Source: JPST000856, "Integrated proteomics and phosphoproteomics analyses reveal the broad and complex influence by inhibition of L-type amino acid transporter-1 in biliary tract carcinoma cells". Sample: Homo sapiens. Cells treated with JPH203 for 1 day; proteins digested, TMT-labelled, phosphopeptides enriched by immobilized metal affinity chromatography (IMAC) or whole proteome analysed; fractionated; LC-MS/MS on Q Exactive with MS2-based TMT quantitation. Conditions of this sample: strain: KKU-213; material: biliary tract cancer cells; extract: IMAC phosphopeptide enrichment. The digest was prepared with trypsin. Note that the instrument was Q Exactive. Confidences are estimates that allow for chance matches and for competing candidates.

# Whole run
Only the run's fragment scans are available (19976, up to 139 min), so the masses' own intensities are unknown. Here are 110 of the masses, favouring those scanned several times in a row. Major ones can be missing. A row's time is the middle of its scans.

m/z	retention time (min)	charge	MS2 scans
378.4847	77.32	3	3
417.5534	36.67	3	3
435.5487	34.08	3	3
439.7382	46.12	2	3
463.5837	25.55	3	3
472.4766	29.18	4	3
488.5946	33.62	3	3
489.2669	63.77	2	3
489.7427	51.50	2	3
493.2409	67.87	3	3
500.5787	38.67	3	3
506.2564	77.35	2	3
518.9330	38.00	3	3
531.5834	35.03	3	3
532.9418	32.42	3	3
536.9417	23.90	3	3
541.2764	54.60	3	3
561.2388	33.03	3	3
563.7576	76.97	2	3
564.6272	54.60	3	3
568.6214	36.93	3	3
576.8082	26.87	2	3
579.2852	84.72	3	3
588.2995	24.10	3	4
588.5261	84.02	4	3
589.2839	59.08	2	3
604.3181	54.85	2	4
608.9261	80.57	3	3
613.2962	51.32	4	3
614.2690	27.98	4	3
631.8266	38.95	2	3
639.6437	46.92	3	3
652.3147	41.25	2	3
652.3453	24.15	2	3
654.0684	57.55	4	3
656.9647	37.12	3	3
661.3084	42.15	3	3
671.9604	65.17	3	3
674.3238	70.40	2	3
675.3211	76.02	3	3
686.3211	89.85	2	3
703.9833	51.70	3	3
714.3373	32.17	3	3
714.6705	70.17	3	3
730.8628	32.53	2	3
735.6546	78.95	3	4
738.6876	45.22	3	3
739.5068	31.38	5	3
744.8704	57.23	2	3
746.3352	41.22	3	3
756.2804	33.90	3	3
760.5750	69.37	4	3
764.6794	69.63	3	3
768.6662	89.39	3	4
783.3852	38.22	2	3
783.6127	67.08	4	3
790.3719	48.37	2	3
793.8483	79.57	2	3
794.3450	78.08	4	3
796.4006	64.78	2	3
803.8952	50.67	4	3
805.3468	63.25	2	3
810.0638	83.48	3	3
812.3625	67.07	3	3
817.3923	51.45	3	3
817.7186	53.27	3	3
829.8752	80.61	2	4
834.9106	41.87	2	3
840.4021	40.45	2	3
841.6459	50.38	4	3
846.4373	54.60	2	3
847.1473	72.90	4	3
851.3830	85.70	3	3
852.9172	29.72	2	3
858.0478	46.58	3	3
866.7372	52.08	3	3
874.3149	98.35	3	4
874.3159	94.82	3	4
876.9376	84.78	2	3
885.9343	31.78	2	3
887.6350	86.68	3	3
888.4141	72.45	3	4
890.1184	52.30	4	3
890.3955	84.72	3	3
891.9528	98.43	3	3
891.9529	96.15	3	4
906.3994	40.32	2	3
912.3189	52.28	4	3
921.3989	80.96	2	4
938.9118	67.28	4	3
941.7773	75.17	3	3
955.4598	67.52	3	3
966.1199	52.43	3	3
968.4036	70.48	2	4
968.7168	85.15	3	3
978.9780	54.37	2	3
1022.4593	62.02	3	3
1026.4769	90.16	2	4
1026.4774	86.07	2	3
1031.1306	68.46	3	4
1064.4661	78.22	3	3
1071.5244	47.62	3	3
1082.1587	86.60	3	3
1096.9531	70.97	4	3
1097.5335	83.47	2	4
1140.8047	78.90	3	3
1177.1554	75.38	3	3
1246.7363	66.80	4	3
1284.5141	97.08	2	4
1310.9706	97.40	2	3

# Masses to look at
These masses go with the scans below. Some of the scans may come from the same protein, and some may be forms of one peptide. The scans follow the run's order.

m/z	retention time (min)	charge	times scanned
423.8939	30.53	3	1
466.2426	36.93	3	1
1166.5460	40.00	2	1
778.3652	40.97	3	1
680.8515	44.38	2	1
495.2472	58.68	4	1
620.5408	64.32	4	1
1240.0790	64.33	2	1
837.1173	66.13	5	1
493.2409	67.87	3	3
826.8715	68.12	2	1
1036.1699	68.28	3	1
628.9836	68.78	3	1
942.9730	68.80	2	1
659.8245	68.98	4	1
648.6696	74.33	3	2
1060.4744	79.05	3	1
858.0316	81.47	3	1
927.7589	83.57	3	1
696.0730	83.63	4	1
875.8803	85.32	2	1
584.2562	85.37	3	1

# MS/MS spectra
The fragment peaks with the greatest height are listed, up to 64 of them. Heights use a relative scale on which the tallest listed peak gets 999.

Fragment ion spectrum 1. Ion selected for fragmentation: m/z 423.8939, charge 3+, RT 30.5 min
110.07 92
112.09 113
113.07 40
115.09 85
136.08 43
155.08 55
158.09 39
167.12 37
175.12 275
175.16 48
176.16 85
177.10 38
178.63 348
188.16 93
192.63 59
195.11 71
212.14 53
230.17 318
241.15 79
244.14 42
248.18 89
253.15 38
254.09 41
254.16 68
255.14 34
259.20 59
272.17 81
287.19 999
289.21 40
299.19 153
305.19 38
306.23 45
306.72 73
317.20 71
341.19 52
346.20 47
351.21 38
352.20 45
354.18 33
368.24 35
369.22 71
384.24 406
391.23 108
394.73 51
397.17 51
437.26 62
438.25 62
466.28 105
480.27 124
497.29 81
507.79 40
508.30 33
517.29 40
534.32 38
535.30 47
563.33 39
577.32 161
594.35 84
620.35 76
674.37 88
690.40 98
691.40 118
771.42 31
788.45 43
Candidate: [TMT6plex]-S[Phospho]PRGPPPPR (very high)
From: Sentrin-specific protease 3 (SENP3, Q9H4L4)
Peaks accounted for:
m/z 112.09: immonium R-NH3
m/z 158.09: y(1)-NH3
m/z 175.12: y(1)
m/z 230.17: tag ion
m/z 254.16: y(2)-H2O
m/z 255.14: y(2)-NH3
m/z 272.17: y(2)
m/z 305.19: b(4)-H3PO4++
m/z 351.21: y(3)-H2O
m/z 352.20: y(3)-NH3
m/z 354.18: b(4)++
m/z 369.22: y(3)
m/z 391.23: precursor-H3PO4+++
m/z 397.17: b(1)
m/z 437.26: y(8)++
m/z 466.28: y(4)
m/z 563.33: y(5)
m/z 620.35: y(6)

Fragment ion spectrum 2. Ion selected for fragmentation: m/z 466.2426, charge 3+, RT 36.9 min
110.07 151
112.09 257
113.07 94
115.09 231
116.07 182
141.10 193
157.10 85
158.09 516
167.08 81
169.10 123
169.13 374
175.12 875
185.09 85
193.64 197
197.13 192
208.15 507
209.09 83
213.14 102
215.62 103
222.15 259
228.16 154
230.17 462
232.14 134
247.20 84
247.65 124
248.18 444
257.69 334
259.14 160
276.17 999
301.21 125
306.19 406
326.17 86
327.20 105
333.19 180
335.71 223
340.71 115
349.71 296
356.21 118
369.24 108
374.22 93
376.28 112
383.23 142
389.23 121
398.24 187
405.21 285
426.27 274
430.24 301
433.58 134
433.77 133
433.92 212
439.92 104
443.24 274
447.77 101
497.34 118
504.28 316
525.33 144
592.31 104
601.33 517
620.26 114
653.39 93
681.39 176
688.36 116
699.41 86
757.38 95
Candidate: [TMT6plex]-RGVS[Phospho]SPVETR (high)
From: Protein bicaudal D homolog 1 (BICD1, Q96G01)
Peaks accounted for:
m/z 112.09: immonium R-NH3
m/z 157.10: int GV
m/z 158.09: y(1)-NH3
m/z 167.08: int SP-H2O
m/z 169.13: int PV-CO
m/z 175.12: y(1)
m/z 185.09: int SP
m/z 193.64: b(1)++
m/z 197.13: int PV
m/z 222.15: b(2)++
m/z 230.17: tag ion
m/z 259.14: y(2)-NH3
m/z 276.17: y(2)
m/z 306.19: b(4)-H3PO4++
m/z 326.17: int PVE
m/z 349.71: b(5)-H3PO4++
m/z 398.24: b(6)-H3PO4++
m/z 405.21: y(3)
m/z 426.27: b(2)-NH3
m/z 433.58: precursor-H3PO4+++
m/z 433.92: precursor-H3PO4+++ iso1
m/z 447.77: b(7)-H3PO4++
m/z 504.28: y(4)
m/z 525.33: b(3)-NH3
m/z 601.33: y(5)
m/z 688.36: y(6)
m/z 757.38: y(7)-H3PO4

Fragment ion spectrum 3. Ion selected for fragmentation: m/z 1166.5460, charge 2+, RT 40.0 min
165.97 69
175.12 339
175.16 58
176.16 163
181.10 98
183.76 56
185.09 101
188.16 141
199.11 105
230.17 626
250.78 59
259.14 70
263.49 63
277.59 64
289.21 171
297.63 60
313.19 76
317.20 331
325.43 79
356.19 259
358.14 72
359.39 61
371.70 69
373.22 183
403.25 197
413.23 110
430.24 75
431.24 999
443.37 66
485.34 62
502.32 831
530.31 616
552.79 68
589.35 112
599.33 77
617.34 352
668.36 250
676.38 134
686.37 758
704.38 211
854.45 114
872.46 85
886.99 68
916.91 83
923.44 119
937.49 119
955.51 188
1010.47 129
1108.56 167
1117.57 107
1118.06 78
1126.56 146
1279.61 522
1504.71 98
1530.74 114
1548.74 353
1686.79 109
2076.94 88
Candidate: [TMT6plex]-SNVSSPAT[Phospho]PTASSSSSTTPTR (high) or [TMT6plex]-SNVSS[Phospho]PATPTASSSSSTTPTR (very low)
Same sequence; the site is what is uncertain.
From: TP53-binding protein 1 (TP53BP1, Q12888)
Peaks accounted for (best match):
m/z 175.12: y(1)
m/z 181.10: int PT-H2O
m/z 185.09: int SP
m/z 199.11: int PT
m/z 230.17: tag ion
m/z 259.14: y(2)-NH3
m/z 289.21: a(1)
m/z 317.20: b(1)
m/z 356.19: y(3)-NH3
m/z 373.22: y(3)
m/z 403.25: a(2)
m/z 413.23: b(2)-H2O
m/z 431.24: b(2)
m/z 502.32: a(3)
m/z 530.31: b(3)
m/z 589.35: a(4)
m/z 599.33: b(4)-H2O
m/z 617.34: b(4)
m/z 676.38: a(5)
m/z 686.37: b(5)-H2O
m/z 704.38: b(5)
m/z 854.45: b(7)-H2O
m/z 872.46: b(7)
m/z 923.44: y(9)
m/z 955.51: b(8)-H3PO4
m/z 1010.47: y(10)
m/z 1279.61: y(13)
m/z 1530.74: y(16)-H3PO4

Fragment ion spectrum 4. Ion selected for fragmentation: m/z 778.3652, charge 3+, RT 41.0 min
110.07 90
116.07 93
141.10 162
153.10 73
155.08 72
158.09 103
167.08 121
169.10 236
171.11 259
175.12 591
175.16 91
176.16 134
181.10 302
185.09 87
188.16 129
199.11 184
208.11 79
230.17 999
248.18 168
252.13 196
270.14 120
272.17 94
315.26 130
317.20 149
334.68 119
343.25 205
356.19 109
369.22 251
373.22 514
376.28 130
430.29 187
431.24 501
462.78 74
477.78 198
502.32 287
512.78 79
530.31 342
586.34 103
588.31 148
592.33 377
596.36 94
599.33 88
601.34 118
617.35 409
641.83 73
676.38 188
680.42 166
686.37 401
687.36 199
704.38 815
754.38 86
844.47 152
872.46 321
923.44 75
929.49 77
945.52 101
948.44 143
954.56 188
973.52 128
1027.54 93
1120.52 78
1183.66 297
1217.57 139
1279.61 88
Candidate: [TMT6plex]-SNVSSPATPTAS[Phospho]SSSSTTPTR selected as M+1 (low) or [TMT6plex]-SNVSSPAT[Phospho]PTASSSSSTTPTR selected as M+1 (very low) or [TMT6plex]-SNVSSPATPT[Phospho]ASSSSSTTPTR selected as M+1 (very low)
Same sequence; the site is what is uncertain.
From: TP53-binding protein 1 (TP53BP1, Q12888)
Peaks accounted for (best match):
m/z 158.09: y(1)-NH3
m/z 175.12: y(1)
m/z 230.17: tag ion
m/z 252.13: int PAT-H2O
m/z 270.14: int PAT
m/z 317.20: b(1)
m/z 356.19: y(3)-NH3
m/z 373.22: y(3)
m/z 431.24: b(2)
m/z 502.32: a(3)
m/z 530.31: b(3)
m/z 599.33: b(4)-H2O
m/z 617.35: b(4)
m/z 676.38: a(5)
m/z 686.37: b(5)-H2O
m/z 687.36: b(5)-NH3
m/z 704.38: b(5)
m/z 844.47: a(7)
m/z 872.46: b(7)
m/z 923.44: y(9)
m/z 945.52: a(8)
m/z 973.52: b(8)

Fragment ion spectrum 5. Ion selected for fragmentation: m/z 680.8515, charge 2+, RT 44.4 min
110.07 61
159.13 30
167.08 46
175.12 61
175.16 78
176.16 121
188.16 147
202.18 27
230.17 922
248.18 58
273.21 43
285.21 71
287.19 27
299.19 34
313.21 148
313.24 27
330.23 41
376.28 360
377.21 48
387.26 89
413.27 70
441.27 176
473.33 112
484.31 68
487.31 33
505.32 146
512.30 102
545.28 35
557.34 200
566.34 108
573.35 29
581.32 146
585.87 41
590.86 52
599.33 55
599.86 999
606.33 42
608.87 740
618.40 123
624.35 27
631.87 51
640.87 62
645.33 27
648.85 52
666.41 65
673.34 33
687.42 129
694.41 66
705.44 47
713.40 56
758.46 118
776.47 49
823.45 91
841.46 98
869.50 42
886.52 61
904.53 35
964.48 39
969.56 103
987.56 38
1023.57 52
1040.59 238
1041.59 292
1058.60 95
Candidate: [TMT6plex]-M[Oxidation]QAS[Phospho]IEK[TMT6plex] (high)
From: Nucleophosmin (NPM1, P06748)
Peaks accounted for:
m/z 230.17: tag ion
m/z 376.28: y(1)
m/z 377.21: b(1)
m/z 441.27: b(2)-CH4SO
m/z 487.31: y(2)-H2O
m/z 505.32: y(2)
m/z 512.30: b(3)-CH4SO
m/z 618.40: y(3)
m/z 631.87: precursor-H3PO4++
m/z 645.33: b(4)-H3PO4
m/z 648.85: precursor-CH4SO++
m/z 687.42: y(4)-H3PO4
m/z 758.46: y(5)-H3PO4
m/z 886.52: y(6)-H3PO4

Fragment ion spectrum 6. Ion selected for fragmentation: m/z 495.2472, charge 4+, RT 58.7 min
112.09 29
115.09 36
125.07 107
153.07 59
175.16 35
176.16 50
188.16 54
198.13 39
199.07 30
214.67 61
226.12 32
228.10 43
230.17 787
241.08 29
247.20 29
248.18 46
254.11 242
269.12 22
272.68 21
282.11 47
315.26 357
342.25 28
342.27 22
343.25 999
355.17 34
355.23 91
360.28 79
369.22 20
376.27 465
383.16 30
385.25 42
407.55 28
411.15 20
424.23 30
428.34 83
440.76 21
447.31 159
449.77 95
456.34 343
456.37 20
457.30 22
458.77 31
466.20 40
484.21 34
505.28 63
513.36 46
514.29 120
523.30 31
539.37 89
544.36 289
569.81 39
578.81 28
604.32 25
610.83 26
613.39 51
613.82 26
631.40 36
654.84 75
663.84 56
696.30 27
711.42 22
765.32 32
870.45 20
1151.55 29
Candidate: [TMT6plex]-LIT[Phospho]SEEERS[Phospho]PAK[TMT6plex] (moderate) or [TMT6plex]-LITS[Phospho]EEERS[Phospho]PAK[TMT6plex] (very low)
Same sequence; the site is what is uncertain.
From: TP53-binding protein 1 (TP53BP1, Q12888)
Peaks accounted for (best match):
m/z 112.09: immonium R-NH3
m/z 230.17: tag ion
m/z 272.68: y(3)++
m/z 315.26: a(1)
m/z 343.25: b(1)
m/z 376.27: y(1)
m/z 385.25: y(5)-H3PO4++
m/z 428.34: a(2)
m/z 447.31: y(2)
m/z 449.77: y(6)-H3PO4++
m/z 456.34: b(2)
m/z 514.29: y(7)-H3PO4++
m/z 539.37: b(3)-H3PO4
m/z 544.36: y(3)
m/z 578.81: y(8)-H3PO4++
m/z 613.39: y(4)-H3PO4

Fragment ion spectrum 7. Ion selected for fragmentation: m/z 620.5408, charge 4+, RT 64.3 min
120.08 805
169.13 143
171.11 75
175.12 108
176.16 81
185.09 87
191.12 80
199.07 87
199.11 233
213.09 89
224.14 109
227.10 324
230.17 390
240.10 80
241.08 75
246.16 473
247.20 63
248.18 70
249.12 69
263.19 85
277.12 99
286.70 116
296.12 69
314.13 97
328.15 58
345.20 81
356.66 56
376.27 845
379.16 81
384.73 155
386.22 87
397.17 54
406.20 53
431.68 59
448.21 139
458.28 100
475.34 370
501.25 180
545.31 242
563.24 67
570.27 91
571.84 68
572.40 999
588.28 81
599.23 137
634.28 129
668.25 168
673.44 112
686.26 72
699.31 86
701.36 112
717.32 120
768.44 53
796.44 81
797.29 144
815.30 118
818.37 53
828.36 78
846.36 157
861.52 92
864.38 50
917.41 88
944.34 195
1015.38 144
Candidate: [TMT6plex]-SS[Phospho]DSEEAFETPESTTPVK[TMT6plex] (moderate) or [TMT6plex]-S[Phospho]SDSEEAFETPESTTPVK[TMT6plex] (very low)
Same sequence; the site is what is uncertain.
From: Transforming acidic coiled-coil-containing protein 2 (TACC2, O95359)
Peaks accounted for (best match):
m/z 120.08: immonium F
m/z 171.11: int TP-CO
m/z 199.11: int TP
m/z 227.10: int PE
m/z 230.17: tag ion
m/z 249.12: int FE-CO
m/z 277.12: int FE
m/z 286.70: y(3)++
m/z 296.12: int PES-H2O
m/z 314.13: int PES
m/z 328.15: int ETP
m/z 376.27: y(1)
m/z 386.22: b(2)-H3PO4
m/z 475.34: y(2)
m/z 501.25: b(3)-H3PO4
m/z 572.40: y(3)
m/z 588.28: b(4)-H3PO4
m/z 599.23: b(3)
m/z 668.25: b(4)-H2O
m/z 673.44: y(4)
m/z 686.26: b(4)
m/z 717.32: b(5)-H3PO4
m/z 797.29: b(5)-H2O
m/z 815.30: b(5)
m/z 846.36: b(6)-H3PO4
m/z 861.52: y(6)
m/z 917.41: b(7)-H3PO4
m/z 944.34: b(6)
m/z 1015.38: b(7)

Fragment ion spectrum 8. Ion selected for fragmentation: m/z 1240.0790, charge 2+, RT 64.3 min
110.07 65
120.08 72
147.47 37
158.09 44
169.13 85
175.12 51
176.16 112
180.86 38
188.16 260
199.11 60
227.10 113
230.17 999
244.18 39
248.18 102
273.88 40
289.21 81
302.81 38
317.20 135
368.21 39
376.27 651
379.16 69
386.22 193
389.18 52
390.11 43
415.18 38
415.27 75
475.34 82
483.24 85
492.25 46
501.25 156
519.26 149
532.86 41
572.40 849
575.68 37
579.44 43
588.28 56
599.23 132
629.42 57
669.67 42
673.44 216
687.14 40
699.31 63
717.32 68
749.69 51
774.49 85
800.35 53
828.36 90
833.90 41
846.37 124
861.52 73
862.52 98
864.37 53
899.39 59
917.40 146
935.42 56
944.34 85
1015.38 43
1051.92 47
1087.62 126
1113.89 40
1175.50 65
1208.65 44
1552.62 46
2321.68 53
Candidate: [TMT6plex]-SS[Phospho]DSEEAFETPESTTPVK[TMT6plex] (moderate) or [TMT6plex]-SSDS[Phospho]EEAFETPESTTPVK[TMT6plex] (very low)
Same sequence; the site is what is uncertain.
From: Transforming acidic coiled-coil-containing protein 2 (TACC2, O95359)
Peaks accounted for (best match):
m/z 120.08: immonium F
m/z 199.11: int TP
m/z 227.10: int PE
m/z 230.17: tag ion
m/z 289.21: a(1)
m/z 317.20: b(1)
m/z 376.27: y(1)
m/z 386.22: b(2)-H3PO4
m/z 415.18: int TPES
m/z 475.34: y(2)
m/z 501.25: b(3)-H3PO4
m/z 572.40: y(3)
m/z 588.28: b(4)-H3PO4
m/z 599.23: b(3)
m/z 673.44: y(4)
m/z 717.32: b(5)-H3PO4
m/z 774.49: y(5)
m/z 846.37: b(6)-H3PO4
m/z 861.52: y(6)
m/z 917.40: b(7)-H3PO4
m/z 944.34: b(6)
m/z 1015.38: b(7)
m/z 1087.62: y(8)

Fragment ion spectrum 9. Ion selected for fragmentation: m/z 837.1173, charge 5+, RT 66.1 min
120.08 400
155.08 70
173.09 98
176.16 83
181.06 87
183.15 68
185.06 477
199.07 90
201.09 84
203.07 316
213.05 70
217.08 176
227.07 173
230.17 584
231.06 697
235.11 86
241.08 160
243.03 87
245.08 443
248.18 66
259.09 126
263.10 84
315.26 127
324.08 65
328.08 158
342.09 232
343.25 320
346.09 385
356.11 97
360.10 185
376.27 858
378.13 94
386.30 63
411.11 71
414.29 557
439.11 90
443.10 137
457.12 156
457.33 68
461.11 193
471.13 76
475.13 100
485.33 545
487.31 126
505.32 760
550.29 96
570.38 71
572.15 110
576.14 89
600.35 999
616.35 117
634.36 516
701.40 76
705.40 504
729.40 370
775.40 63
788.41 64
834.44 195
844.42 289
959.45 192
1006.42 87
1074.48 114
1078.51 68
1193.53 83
Candidate: [TMT6plex]-LAADEDDDDDDEEDDDEDDDDDDFDDEEAEEK[TMT6plex] (high)
From: Nucleophosmin (NPM1, P06748)
Peaks accounted for:
m/z 120.08: immonium F
m/z 173.09: int EA-CO
m/z 201.09: int EA
m/z 203.07: int DD-CO
m/z 217.08: int DE-CO
m/z 227.07: int DE-H2O
m/z 230.17: tag ion
m/z 231.06: int DD
m/z 235.11: int DF-CO
m/z 241.08: int EE-H2O
m/z 245.08: int DE
m/z 259.09: int EE
m/z 263.10: int DF
m/z 315.26: a(1)
m/z 342.09: int DED-H2O
m/z 343.25: b(1)
m/z 346.09: int DDD
m/z 360.10: int DED
m/z 376.27: y(1)
m/z 378.13: int DDF
m/z 386.30: a(2)
m/z 414.29: b(2)
m/z 457.33: a(3)
m/z 461.11: int DDDD
m/z 475.13: int DEDD
m/z 485.33: b(3)
m/z 487.31: y(2)-H2O
m/z 505.32: y(2)
m/z 600.35: b(4)
m/z 616.35: y(3)-H2O
m/z 634.36: y(3)
m/z 701.40: a(5)
m/z 705.40: y(4)
m/z 729.40: b(5)
m/z 834.44: y(5)
m/z 844.42: b(6)
m/z 959.45: b(7)
m/z 1074.48: b(8)
m/z 1078.51: y(7)
m/z 1193.53: y(8)

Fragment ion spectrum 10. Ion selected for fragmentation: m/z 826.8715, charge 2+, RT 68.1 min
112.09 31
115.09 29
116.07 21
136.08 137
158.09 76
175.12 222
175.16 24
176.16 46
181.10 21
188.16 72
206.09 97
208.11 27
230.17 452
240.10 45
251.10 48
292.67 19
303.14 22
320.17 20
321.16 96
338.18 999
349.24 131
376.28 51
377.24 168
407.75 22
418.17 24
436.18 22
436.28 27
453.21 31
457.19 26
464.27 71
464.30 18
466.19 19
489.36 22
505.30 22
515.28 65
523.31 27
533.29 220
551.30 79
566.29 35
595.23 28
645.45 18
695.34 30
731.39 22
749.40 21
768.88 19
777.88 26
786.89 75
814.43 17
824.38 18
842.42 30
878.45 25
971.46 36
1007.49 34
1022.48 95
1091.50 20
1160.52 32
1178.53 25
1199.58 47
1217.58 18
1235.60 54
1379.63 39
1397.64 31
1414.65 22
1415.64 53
Candidate: [TMT6plex]-FSS[Phospho]PTEELDYR (high) or [TMT6plex]-FSSPT[Phospho]EELDYR (very low)
Same sequence; the site is what is uncertain.
From: Transforming acidic coiled-coil-containing protein 2 (TACC2, O95359)
Peaks accounted for (best match):
m/z 112.09: immonium R-NH3
m/z 136.08: immonium Y
m/z 158.09: y(1)-NH3
m/z 175.12: y(1)
m/z 230.17: tag ion
m/z 320.17: y(2)-H2O
m/z 321.16: y(2)-NH3
m/z 338.18: y(2)
m/z 349.24: a(1)
m/z 377.24: b(1)
m/z 436.18: y(3)-NH3
m/z 436.28: a(2)
m/z 453.21: y(3)
m/z 457.19: int PTEE
m/z 464.27: b(2)
m/z 533.29: b(3)-H3PO4
m/z 566.29: y(4)
m/z 695.34: y(5)
m/z 731.39: b(5)-H3PO4
m/z 777.88: precursor-H3PO4++
m/z 824.38: y(6)
m/z 1022.48: y(8)
m/z 1091.50: y(9)-H3PO4
m/z 1178.53: y(10)-H3PO4
m/z 1217.58: b(9)-H3PO4

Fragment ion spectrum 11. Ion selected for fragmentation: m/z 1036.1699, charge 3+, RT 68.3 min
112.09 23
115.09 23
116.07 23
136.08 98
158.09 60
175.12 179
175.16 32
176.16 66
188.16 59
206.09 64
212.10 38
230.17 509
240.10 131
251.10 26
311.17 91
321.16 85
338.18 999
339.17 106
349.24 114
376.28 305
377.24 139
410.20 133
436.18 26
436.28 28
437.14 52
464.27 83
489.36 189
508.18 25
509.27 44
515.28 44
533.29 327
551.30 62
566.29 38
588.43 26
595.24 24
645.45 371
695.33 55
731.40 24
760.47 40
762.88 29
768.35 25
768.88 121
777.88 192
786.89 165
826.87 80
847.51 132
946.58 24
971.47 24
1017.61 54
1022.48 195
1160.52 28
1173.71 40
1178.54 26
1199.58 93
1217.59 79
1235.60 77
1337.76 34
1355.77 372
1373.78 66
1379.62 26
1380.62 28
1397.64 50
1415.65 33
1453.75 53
Candidate: [TMT6plex]-FSSPTEELDYRNSYEIEYM[Oxidation]EK[TMT6plex] selected as M+2 (moderate)
From: Transforming acidic coiled-coil-containing protein 2 (TACC2, O95359), if the peptide is right
Peaks accounted for:
m/z 112.09: immonium R-NH3
m/z 136.08: immonium Y
m/z 230.17: tag ion
m/z 349.24: a(1)
m/z 376.28: y(1)
m/z 377.24: b(1)
m/z 436.28: a(2)
m/z 464.27: b(2)
m/z 533.29: b(3)-H2O
m/z 551.30: b(3)
m/z 731.40: b(5)-H2O
m/z 768.88: b(11)-H2O++
m/z 777.88: b(11)++
m/z 1178.54: y(16)++
m/z 1217.59: b(9)-H2O
m/z 1235.60: b(9)

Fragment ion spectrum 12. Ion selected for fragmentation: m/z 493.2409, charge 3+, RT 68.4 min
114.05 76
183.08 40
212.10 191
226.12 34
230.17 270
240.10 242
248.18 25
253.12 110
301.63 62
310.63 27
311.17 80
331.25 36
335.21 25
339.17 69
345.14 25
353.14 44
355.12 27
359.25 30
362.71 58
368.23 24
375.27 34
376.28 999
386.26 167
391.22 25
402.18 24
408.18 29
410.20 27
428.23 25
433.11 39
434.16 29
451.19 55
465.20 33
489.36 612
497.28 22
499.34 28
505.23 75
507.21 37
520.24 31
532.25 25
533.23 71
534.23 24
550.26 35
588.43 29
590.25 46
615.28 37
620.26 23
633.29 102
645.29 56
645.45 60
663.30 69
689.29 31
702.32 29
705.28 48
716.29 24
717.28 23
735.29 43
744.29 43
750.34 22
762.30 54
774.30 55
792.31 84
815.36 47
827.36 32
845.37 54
Candidate: no peptide assigned

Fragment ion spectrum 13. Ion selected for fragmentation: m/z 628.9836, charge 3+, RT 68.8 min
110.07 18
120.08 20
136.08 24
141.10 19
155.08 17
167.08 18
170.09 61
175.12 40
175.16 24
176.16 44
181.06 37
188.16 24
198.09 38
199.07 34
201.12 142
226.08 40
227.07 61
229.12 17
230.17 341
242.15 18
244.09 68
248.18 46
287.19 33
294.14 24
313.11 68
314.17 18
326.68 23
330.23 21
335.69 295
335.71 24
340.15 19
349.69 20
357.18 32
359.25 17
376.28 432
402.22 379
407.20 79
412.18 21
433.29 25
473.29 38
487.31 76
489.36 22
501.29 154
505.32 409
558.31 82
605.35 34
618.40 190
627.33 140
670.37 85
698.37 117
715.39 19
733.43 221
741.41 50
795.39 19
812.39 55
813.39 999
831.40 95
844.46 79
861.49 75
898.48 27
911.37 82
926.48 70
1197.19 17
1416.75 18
Candidate: [TMT6plex]-GDVGS[Phospho]ADIQDLEK[TMT6plex] (very high)
From: Signal recognition particle receptor subunit beta (SRPRB, Q9Y5M8)
Peaks accounted for:
m/z 201.12: int DI-CO
m/z 229.12: int DI
m/z 230.17: tag ion
m/z 242.15: int IQ
m/z 244.09: int QD
m/z 287.19: b(1)
m/z 357.18: int DIQ
m/z 359.25: y(1)-NH3
m/z 376.28: y(1)
m/z 402.22: b(2)
m/z 473.29: a(3)
m/z 487.31: y(2)-H2O
m/z 501.29: b(3)
m/z 505.32: y(2)
m/z 558.31: b(4)
m/z 618.40: y(3)
m/z 627.33: b(5)-H3PO4
m/z 698.37: b(6)-H3PO4
m/z 733.43: y(4)
m/z 813.39: b(7)-H3PO4
m/z 844.46: y(5)-NH3
m/z 861.49: y(5)
m/z 911.37: b(7)
m/z 926.48: b(8)-H3PO4

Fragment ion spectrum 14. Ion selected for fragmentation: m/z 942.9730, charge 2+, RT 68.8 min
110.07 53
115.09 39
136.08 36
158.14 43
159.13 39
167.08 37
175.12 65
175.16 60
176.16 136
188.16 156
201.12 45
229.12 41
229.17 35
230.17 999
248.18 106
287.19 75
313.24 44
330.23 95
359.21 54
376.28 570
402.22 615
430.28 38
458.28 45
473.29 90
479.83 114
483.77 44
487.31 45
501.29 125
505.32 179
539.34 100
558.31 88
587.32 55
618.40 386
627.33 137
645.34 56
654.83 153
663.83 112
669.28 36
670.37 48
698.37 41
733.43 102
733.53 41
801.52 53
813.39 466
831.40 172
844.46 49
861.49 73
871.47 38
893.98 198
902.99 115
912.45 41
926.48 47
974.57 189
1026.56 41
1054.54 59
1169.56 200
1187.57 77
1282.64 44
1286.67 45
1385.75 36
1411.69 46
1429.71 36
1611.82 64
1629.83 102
The same neutral mass as scan 13, at another charge and at about the same time. Shared peaks include scan 13's b(2), b(3), b(4), y(1), y(2), y(3), y(4) and y(5).
Candidate: [TMT6plex]-GDVGS[Phospho]ADIQDLEK[TMT6plex] (very high)
From: Signal recognition particle receptor subunit beta (SRPRB, Q9Y5M8)
Peaks accounted for:
m/z 201.12: int DI-CO
m/z 229.12: int DI
m/z 230.17: tag ion
m/z 287.19: b(1)
m/z 376.28: y(1)
m/z 402.22: b(2)
m/z 473.29: a(3)
m/z 487.31: y(2)-H2O
m/z 501.29: b(3)
m/z 505.32: y(2)
m/z 558.31: b(4)
m/z 618.40: y(3)
m/z 627.33: b(5)-H3PO4
m/z 698.37: b(6)-H3PO4
m/z 733.43: y(4)
m/z 813.39: b(7)-H3PO4
m/z 844.46: y(5)-NH3
m/z 861.49: y(5)
m/z 893.98: precursor-H3PO4++
m/z 926.48: b(8)-H3PO4
m/z 974.57: y(6)
m/z 1054.54: b(9)-H3PO4
m/z 1169.56: b(10)-H3PO4
m/z 1282.64: b(11)-H3PO4
m/z 1286.67: y(10)-H3PO4
m/z 1385.75: y(11)-H3PO4
m/z 1411.69: b(12)-H3PO4

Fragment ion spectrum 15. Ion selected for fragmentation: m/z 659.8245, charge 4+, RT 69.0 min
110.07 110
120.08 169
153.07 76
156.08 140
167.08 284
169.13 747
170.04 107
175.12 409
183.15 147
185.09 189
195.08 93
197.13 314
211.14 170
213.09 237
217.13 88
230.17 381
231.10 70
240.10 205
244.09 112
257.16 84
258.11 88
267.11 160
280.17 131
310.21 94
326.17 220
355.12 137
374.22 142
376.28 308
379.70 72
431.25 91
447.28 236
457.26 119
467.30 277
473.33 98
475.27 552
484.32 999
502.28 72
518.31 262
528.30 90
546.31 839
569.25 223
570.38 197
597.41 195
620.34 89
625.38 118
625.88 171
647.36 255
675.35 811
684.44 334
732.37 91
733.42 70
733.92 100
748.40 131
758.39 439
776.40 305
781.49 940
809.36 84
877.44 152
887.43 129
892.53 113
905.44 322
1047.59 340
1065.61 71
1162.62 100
Candidate: [TMT6plex]-SGTAETEPVEQDSS[Phospho]QPSLPLVR (low) or [TMT6plex]-SGTAETEPVEQDS[Phospho]SQPSLPLVR (low)
Same sequence; the site is what is uncertain.
From: TP53-binding protein 1 (TP53BP1, Q12888)
Peaks accounted for (best match):
m/z 167.08: int PS-H2O
m/z 169.13: int PV-CO
m/z 175.12: y(1)
m/z 183.15: int LP-CO
m/z 185.09: int PS
m/z 197.13: int PV
m/z 211.14: int LP
m/z 213.09: int ET-H2O
m/z 230.17: tag ion
m/z 231.10: int ET
m/z 240.10: int EQ-H2O
m/z 244.09: int QD
m/z 257.16: y(2)-NH3
m/z 258.11: int EQ
m/z 310.21: int PLV
m/z 326.17: int EPV
m/z 374.22: b(2)
m/z 447.28: a(3)
m/z 457.26: b(3)-H2O
m/z 467.30: y(4)-NH3
m/z 475.27: b(3)
m/z 484.32: y(4)
m/z 518.31: a(4)
m/z 528.30: b(4)-H2O
m/z 546.31: b(4)
m/z 569.25: int PVEQD
m/z 597.41: y(5)
m/z 647.36: a(5)
m/z 675.35: b(5)
m/z 684.44: y(6)
m/z 748.40: a(6)
m/z 758.39: b(6)-H2O
m/z 776.40: b(6)
m/z 781.49: y(7)
m/z 877.44: a(7)
m/z 887.43: b(7)-H2O
m/z 892.53: y(8)-NH3
m/z 905.44: b(7)
m/z 1065.61: y(10)-H3PO4

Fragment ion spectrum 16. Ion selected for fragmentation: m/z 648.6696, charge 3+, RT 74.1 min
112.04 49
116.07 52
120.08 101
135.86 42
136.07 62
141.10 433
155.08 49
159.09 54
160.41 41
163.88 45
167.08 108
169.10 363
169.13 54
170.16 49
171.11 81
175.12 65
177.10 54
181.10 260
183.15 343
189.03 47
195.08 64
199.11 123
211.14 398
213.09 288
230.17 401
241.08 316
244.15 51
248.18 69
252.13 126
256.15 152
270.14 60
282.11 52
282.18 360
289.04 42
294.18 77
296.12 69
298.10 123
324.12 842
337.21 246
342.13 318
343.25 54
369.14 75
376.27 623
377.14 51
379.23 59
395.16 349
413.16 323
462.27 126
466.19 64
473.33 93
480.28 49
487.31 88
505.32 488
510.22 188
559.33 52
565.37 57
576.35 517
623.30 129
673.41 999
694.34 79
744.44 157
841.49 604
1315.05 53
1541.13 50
Candidate: [Acetyl]-S[Phospho]ETAPLAPTIPAPAEK[TMT6plex] (moderate) or [Acetyl]-SET[Phospho]APLAPTIPAPAEK[TMT6plex] (very low)
Same sequence; the site is what is uncertain.
From: Histone H1.3 (H1-3, P16402)
Peaks accounted for (best match):
m/z 141.10: int AP-CO
m/z 169.10: int AP
m/z 171.11: int PT-CO
m/z 181.10: int PT-H2O
m/z 183.15: int PL-CO
m/z 199.11: int PT
m/z 211.14: int PL
m/z 230.17: tag ion
m/z 241.08: b(2)-H3PO4
m/z 252.13: int TAP-H2O
m/z 270.14: int TAP
m/z 282.18: int APL
m/z 337.21: y(4)++
m/z 342.13: b(3)-H3PO4
m/z 376.27: y(1)
m/z 379.23: int PLAP
m/z 413.16: b(4)-H3PO4
m/z 480.28: int PLAPT
m/z 487.31: y(2)-H2O
m/z 505.32: y(2)
m/z 510.22: b(5)-H3PO4
m/z 576.35: y(3)
m/z 623.30: b(6)-H3PO4
m/z 673.41: y(4)
m/z 694.34: b(7)-H3PO4
m/z 744.44: y(5)
m/z 841.49: y(6)

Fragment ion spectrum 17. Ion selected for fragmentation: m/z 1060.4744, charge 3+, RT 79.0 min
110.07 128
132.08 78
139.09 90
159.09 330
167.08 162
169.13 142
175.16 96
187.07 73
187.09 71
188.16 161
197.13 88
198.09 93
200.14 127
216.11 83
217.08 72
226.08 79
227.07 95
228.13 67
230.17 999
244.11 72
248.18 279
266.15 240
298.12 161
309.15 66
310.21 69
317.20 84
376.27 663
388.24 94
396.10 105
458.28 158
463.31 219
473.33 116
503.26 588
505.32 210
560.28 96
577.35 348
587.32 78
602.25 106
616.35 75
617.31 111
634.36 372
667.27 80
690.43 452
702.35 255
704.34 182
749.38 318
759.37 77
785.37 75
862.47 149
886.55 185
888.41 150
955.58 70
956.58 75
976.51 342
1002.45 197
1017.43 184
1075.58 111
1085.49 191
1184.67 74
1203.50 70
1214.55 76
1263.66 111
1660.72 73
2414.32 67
Candidate: [TMT6plex]-IDEDGENTQIEDT[Phospho]EPMS[Phospho]PVLNSK[TMT6plex] (low) or [TMT6plex]-IDEDGENT[Phospho]QIEDTEPMS[Phospho]PVLNSK[TMT6plex] (very low)
Same sequence; the site is what is uncertain.
From: TP53-binding protein 1 (TP53BP1, Q12888)
Peaks accounted for (best match):
m/z 230.17: tag ion
m/z 310.21: int PVL
m/z 376.27: y(1)
m/z 396.10: int PMS[Phospho]
m/z 458.28: b(2)
m/z 463.31: y(2)
m/z 577.35: y(3)
m/z 587.32: b(3)
m/z 690.43: y(4)
m/z 702.35: b(4)
m/z 759.37: b(5)
m/z 886.55: y(6)
m/z 888.41: b(6)
m/z 955.58: y(7)-H3PO4
m/z 956.58: y(7)-H3PO4 iso1
m/z 1002.45: b(7)
m/z 1085.49: b(8)-H2O

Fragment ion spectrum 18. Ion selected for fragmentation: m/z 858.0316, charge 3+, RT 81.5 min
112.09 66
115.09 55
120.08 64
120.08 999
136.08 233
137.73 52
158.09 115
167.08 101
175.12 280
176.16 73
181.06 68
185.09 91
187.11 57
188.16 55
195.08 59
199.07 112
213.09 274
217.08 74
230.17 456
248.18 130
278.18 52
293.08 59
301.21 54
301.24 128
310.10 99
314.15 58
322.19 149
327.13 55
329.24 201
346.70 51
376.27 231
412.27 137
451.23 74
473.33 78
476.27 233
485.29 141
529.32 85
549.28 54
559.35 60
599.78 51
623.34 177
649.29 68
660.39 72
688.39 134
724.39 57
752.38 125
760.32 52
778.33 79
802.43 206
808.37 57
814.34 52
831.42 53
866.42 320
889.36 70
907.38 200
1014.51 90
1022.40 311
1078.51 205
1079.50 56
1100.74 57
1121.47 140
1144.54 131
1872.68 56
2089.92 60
Candidate: [TMT6plex]-VM[Oxidation]FENPDFQVDEES[Phospho]EEFR (very high)
From: Nucleolar protein 10 (NOL10, Q9BSC4)
Peaks accounted for:
m/z 112.09: immonium R-NH3
m/z 120.08: immonium F
m/z 158.09: y(1)-NH3
m/z 175.12: y(1)
m/z 185.09: int PD-CO
m/z 213.09: int PD
m/z 230.17: tag ion
m/z 301.24: a(1)
m/z 322.19: y(2)
m/z 327.13: int NPD
m/z 329.24: b(1)
m/z 412.27: b(2)-CH4SO
m/z 451.23: y(3)
m/z 476.27: b(2)
m/z 559.35: b(3)-CH4SO
m/z 623.34: b(3)
m/z 649.29: y(5)-H3PO4
m/z 688.39: b(4)-CH4SO
m/z 724.39: a(4)
m/z 752.38: b(4)
m/z 778.33: y(6)-H3PO4
m/z 802.43: b(5)-CH4SO
m/z 866.42: b(5)
m/z 907.38: y(7)-H3PO4
m/z 1014.51: b(7)-CH4SO
m/z 1022.40: y(8)-H3PO4
m/z 1078.51: b(7)
m/z 1121.47: y(9)-H3PO4

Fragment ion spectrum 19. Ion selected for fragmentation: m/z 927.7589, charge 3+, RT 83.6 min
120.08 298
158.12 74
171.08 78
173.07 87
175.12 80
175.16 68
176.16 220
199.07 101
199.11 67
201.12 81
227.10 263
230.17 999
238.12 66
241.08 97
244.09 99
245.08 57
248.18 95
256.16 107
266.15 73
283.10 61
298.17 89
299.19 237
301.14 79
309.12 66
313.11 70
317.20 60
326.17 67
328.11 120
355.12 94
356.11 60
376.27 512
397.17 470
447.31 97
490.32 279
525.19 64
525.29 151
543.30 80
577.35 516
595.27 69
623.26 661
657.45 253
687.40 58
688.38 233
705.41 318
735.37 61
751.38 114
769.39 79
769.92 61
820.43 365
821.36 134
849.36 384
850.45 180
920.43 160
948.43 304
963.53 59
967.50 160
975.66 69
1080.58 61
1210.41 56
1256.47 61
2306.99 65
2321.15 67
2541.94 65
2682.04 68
Candidate: [TMT6plex]-S[Phospho]PEPEVLS[Phospho]TQEDLFDQSNK[TMT6plex] (moderate) or [TMT6plex]-S[Phospho]PEPEVLST[Phospho]QEDLFDQSNK[TMT6plex] (very low)
Same sequence; the site is what is uncertain.
From: TP53-binding protein 1 (TP53BP1, Q12888)
Peaks accounted for (best match):
m/z 120.08: immonium F
m/z 199.11: int PE-CO
m/z 227.10: int PE
m/z 230.17: tag ion
m/z 244.09: int DQ
m/z 245.08: int ED
m/z 326.17: int PEV
m/z 376.27: y(1)
m/z 397.17: b(1)
m/z 490.32: y(2)
m/z 525.29: b(3)-H3PO4
m/z 577.35: y(3)
m/z 595.27: a(3)
m/z 623.26: b(3)
m/z 687.40: y(4)-H2O
m/z 688.38: y(4)-NH3
m/z 705.41: y(4)
m/z 751.38: b(5)-H3PO4
m/z 820.43: y(5)
m/z 821.36: a(5)
m/z 849.36: b(5)
m/z 850.45: b(6)-H3PO4
m/z 920.43: a(6)
m/z 948.43: b(6)
m/z 963.53: b(7)-H3PO4
m/z 967.50: y(6)
m/z 1080.58: y(7)

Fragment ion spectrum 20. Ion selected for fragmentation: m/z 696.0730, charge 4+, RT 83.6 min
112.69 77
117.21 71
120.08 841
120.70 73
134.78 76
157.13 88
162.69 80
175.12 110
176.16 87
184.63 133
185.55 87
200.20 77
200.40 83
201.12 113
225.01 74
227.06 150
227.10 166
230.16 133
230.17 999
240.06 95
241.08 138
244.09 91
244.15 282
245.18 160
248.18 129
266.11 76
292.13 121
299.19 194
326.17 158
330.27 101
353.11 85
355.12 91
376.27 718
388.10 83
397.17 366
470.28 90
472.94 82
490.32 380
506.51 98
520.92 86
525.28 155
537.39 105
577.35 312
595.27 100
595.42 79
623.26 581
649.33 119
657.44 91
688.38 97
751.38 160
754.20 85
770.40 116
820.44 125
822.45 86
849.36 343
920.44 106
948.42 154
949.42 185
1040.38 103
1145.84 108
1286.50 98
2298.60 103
Candidate: [TMT6plex]-S[Phospho]PEPEVLS[Phospho]TQEDLFDQSNK[TMT6plex] (low) or [TMT6plex]-S[Phospho]PEPEVLST[Phospho]QEDLFDQSNK[TMT6plex] (very low)
Same sequence; the site is what is uncertain.
From: TP53-binding protein 1 (TP53BP1, Q12888)
Peaks accounted for (best match):
m/z 120.08: immonium F
m/z 227.10: int PE
m/z 230.17: tag ion
m/z 244.09: int DQ
m/z 326.17: int PEV
m/z 376.27: y(1)
m/z 397.17: b(1)
m/z 490.32: y(2)
m/z 525.28: b(3)-H3PO4
m/z 577.35: y(3)
m/z 595.27: a(3)
m/z 623.26: b(3)
m/z 688.38: y(4)-NH3
m/z 751.38: b(5)-H3PO4
m/z 820.44: y(5)
m/z 849.36: b(5)
m/z 920.44: a(6)
m/z 948.42: b(6)
m/z 949.42: b(6) iso1

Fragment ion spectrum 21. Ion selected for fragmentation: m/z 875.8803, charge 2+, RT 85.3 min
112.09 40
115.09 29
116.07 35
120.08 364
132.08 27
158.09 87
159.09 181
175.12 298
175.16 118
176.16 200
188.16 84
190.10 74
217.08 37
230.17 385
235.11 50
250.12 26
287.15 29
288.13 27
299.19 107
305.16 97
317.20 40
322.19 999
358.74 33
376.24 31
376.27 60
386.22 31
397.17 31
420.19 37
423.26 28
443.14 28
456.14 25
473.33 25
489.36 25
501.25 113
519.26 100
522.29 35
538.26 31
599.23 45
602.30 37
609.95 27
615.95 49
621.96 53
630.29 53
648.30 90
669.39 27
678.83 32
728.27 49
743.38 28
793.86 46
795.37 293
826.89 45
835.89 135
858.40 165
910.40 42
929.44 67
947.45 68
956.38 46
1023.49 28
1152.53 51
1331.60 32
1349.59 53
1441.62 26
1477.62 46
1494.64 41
Candidate: [TMT6plex]-S[Phospho]SDELDAWTDFR (moderate) or [TMT6plex]-SS[Phospho]DELDAWTDFR (very low)
Same sequence; the site is what is uncertain.
From: Forkhead box protein O3 (FOXO3, O43524)
Peaks accounted for (best match):
m/z 112.09: immonium R-NH3
m/z 120.08: immonium F
m/z 158.09: y(1)-NH3
m/z 159.09: immonium W
m/z 175.12: y(1)
m/z 217.08: int TD
m/z 230.17: tag ion
m/z 288.13: int WT
m/z 305.16: y(2)-NH3
m/z 322.19: y(2)
m/z 386.22: b(2)-H3PO4
m/z 397.17: b(1)
m/z 420.19: y(3)-NH3
m/z 501.25: b(3)-H3PO4
m/z 538.26: y(4)
m/z 599.23: b(3)
m/z 630.29: b(4)-H3PO4
m/z 728.27: b(4)
m/z 743.38: b(5)-H3PO4
m/z 795.37: y(6)
m/z 826.89: precursor-H3PO4++
m/z 858.40: b(6)-H3PO4
m/z 910.40: y(7)
m/z 929.44: b(7)-H3PO4
m/z 956.38: b(6)
m/z 1023.49: y(8)
m/z 1152.53: y(9)
m/z 1331.60: b(10)-H3PO4

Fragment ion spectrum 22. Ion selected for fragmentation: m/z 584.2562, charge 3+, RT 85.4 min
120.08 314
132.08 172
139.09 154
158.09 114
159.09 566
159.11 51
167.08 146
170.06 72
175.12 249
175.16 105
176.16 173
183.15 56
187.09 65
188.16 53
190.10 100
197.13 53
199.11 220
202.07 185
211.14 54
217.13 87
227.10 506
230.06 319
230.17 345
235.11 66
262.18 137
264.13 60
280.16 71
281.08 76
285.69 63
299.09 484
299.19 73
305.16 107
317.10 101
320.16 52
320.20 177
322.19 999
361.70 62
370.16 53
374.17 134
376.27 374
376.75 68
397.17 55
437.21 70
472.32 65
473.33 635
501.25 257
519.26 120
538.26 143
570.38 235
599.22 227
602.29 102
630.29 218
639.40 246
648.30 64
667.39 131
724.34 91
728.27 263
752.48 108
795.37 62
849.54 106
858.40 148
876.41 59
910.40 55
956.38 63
Candidate: [TMT6plex]-S[Phospho]SDELDAWTDFR (high) or [TMT6plex]-SS[Phospho]DELDAWTDFR (very low)
Same sequence; the site is what is uncertain.
From: Forkhead box protein O3 (FOXO3, O43524)
Peaks accounted for (best match):
m/z 120.08: immonium F
m/z 158.09: y(1)-NH3
m/z 159.09: immonium W
m/z 175.12: y(1)
m/z 230.17: tag ion
m/z 305.16: y(2)-NH3
m/z 322.19: y(2)
m/z 397.17: b(1)
m/z 437.21: y(3)
m/z 501.25: b(3)-H3PO4
m/z 538.26: y(4)
m/z 599.22: b(3)
m/z 630.29: b(4)-H3PO4
m/z 724.34: y(5)
m/z 728.27: b(4)
m/z 795.37: y(6)
m/z 858.40: b(6)-H3PO4
m/z 910.40: y(7)
m/z 956.38: b(6)

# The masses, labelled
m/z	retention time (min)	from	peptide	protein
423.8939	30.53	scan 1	[TMT6plex]-S[Phospho]PRGPPPPR	SENP3
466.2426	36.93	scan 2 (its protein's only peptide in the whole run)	[TMT6plex]-RGVS[Phospho]SPVETR	BICD1 (rests on one peptide)
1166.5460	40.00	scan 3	[TMT6plex]-SNVSSPAT[Phospho]PTASSSSSTTPTR (site uncertain)	TP53BP1
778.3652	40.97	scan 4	[TMT6plex]-SNVSSPATPTAS[Phospho]SSSSTTPTR selected as M+1 (site uncertain)	TP53BP1
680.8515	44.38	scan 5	[TMT6plex]-M[Oxidation]QAS[Phospho]IEK[TMT6plex]	NPM1
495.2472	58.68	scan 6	[TMT6plex]-LIT[Phospho]SEEERS[Phospho]PAK[TMT6plex] (site uncertain)	TP53BP1
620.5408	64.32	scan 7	[TMT6plex]-SS[Phospho]DSEEAFETPESTTPVK[TMT6plex] (site uncertain)	TACC2
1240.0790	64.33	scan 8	[TMT6plex]-SS[Phospho]DSEEAFETPESTTPVK[TMT6plex] (site uncertain)	TACC2
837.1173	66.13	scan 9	[TMT6plex]-LAADEDDDDDDEEDDDEDDDDDDFDDEEAEEK[TMT6plex]	NPM1
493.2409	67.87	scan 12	no label	-
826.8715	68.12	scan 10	[TMT6plex]-FSS[Phospho]PTEELDYR (site uncertain)	TACC2
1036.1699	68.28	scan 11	[TMT6plex]-FSSPTEELDYRNSYEIEYM[Oxidation]EK[TMT6plex] selected as M+2 (uncertain)	TACC2, if the peptide is right
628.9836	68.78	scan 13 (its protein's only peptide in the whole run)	[TMT6plex]-GDVGS[Phospho]ADIQDLEK[TMT6plex]	SRPRB (rests on one peptide)
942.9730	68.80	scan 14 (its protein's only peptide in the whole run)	[TMT6plex]-GDVGS[Phospho]ADIQDLEK[TMT6plex]	SRPRB (rests on one peptide)
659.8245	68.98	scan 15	[TMT6plex]-SGTAETEPVEQDSS[Phospho]QPSLPLVR (site uncertain)	TP53BP1
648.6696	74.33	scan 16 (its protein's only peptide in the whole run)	[Acetyl]-S[Phospho]ETAPLAPTIPAPAEK[TMT6plex] (site uncertain)	H1-3 (rests on one peptide)
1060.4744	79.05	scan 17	[TMT6plex]-IDEDGENTQIEDT[Phospho]EPMS[Phospho]PVLNSK[TMT6plex] (site uncertain)	TP53BP1
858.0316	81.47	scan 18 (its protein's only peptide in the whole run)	[TMT6plex]-VM[Oxidation]FENPDFQVDEES[Phospho]EEFR	NOL10 (rests on one peptide)
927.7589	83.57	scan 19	[TMT6plex]-S[Phospho]PEPEVLS[Phospho]TQEDLFDQSNK[TMT6plex] (site uncertain)	TP53BP1
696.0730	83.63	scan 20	[TMT6plex]-S[Phospho]PEPEVLS[Phospho]TQEDLFDQSNK[TMT6plex] (site uncertain)	TP53BP1
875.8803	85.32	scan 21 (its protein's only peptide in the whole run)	[TMT6plex]-S[Phospho]SDELDAWTDFR (site uncertain)	FOXO3 (rests on one peptide)
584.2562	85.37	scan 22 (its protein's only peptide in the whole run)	[TMT6plex]-S[Phospho]SDELDAWTDFR (site uncertain)	FOXO3 (rests on one peptide)

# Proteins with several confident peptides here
- Scans 3, 4, 6, 15, 17, 19 and 20: 5 peptides of TP53-binding protein 1 (TP53BP1, Q12888). These scans cover residues 294-312, 536-558, 818-839, 1631-1651 and 1670-1681 of its 1972 residues.
- Scans 5 and 9: 2 peptides of Nucleophosmin (NPM1, P06748). These scans cover residues 158-189 and 251-257 of its 294 residues.
- Scans 7, 8 and 10: 2 peptides of Transforming acidic coiled-coil-containing protein 2 (TACC2, O95359). These scans cover residues 1946-1963 and 2510-2520 of its 2948 residues. Scan 11 may belong here too.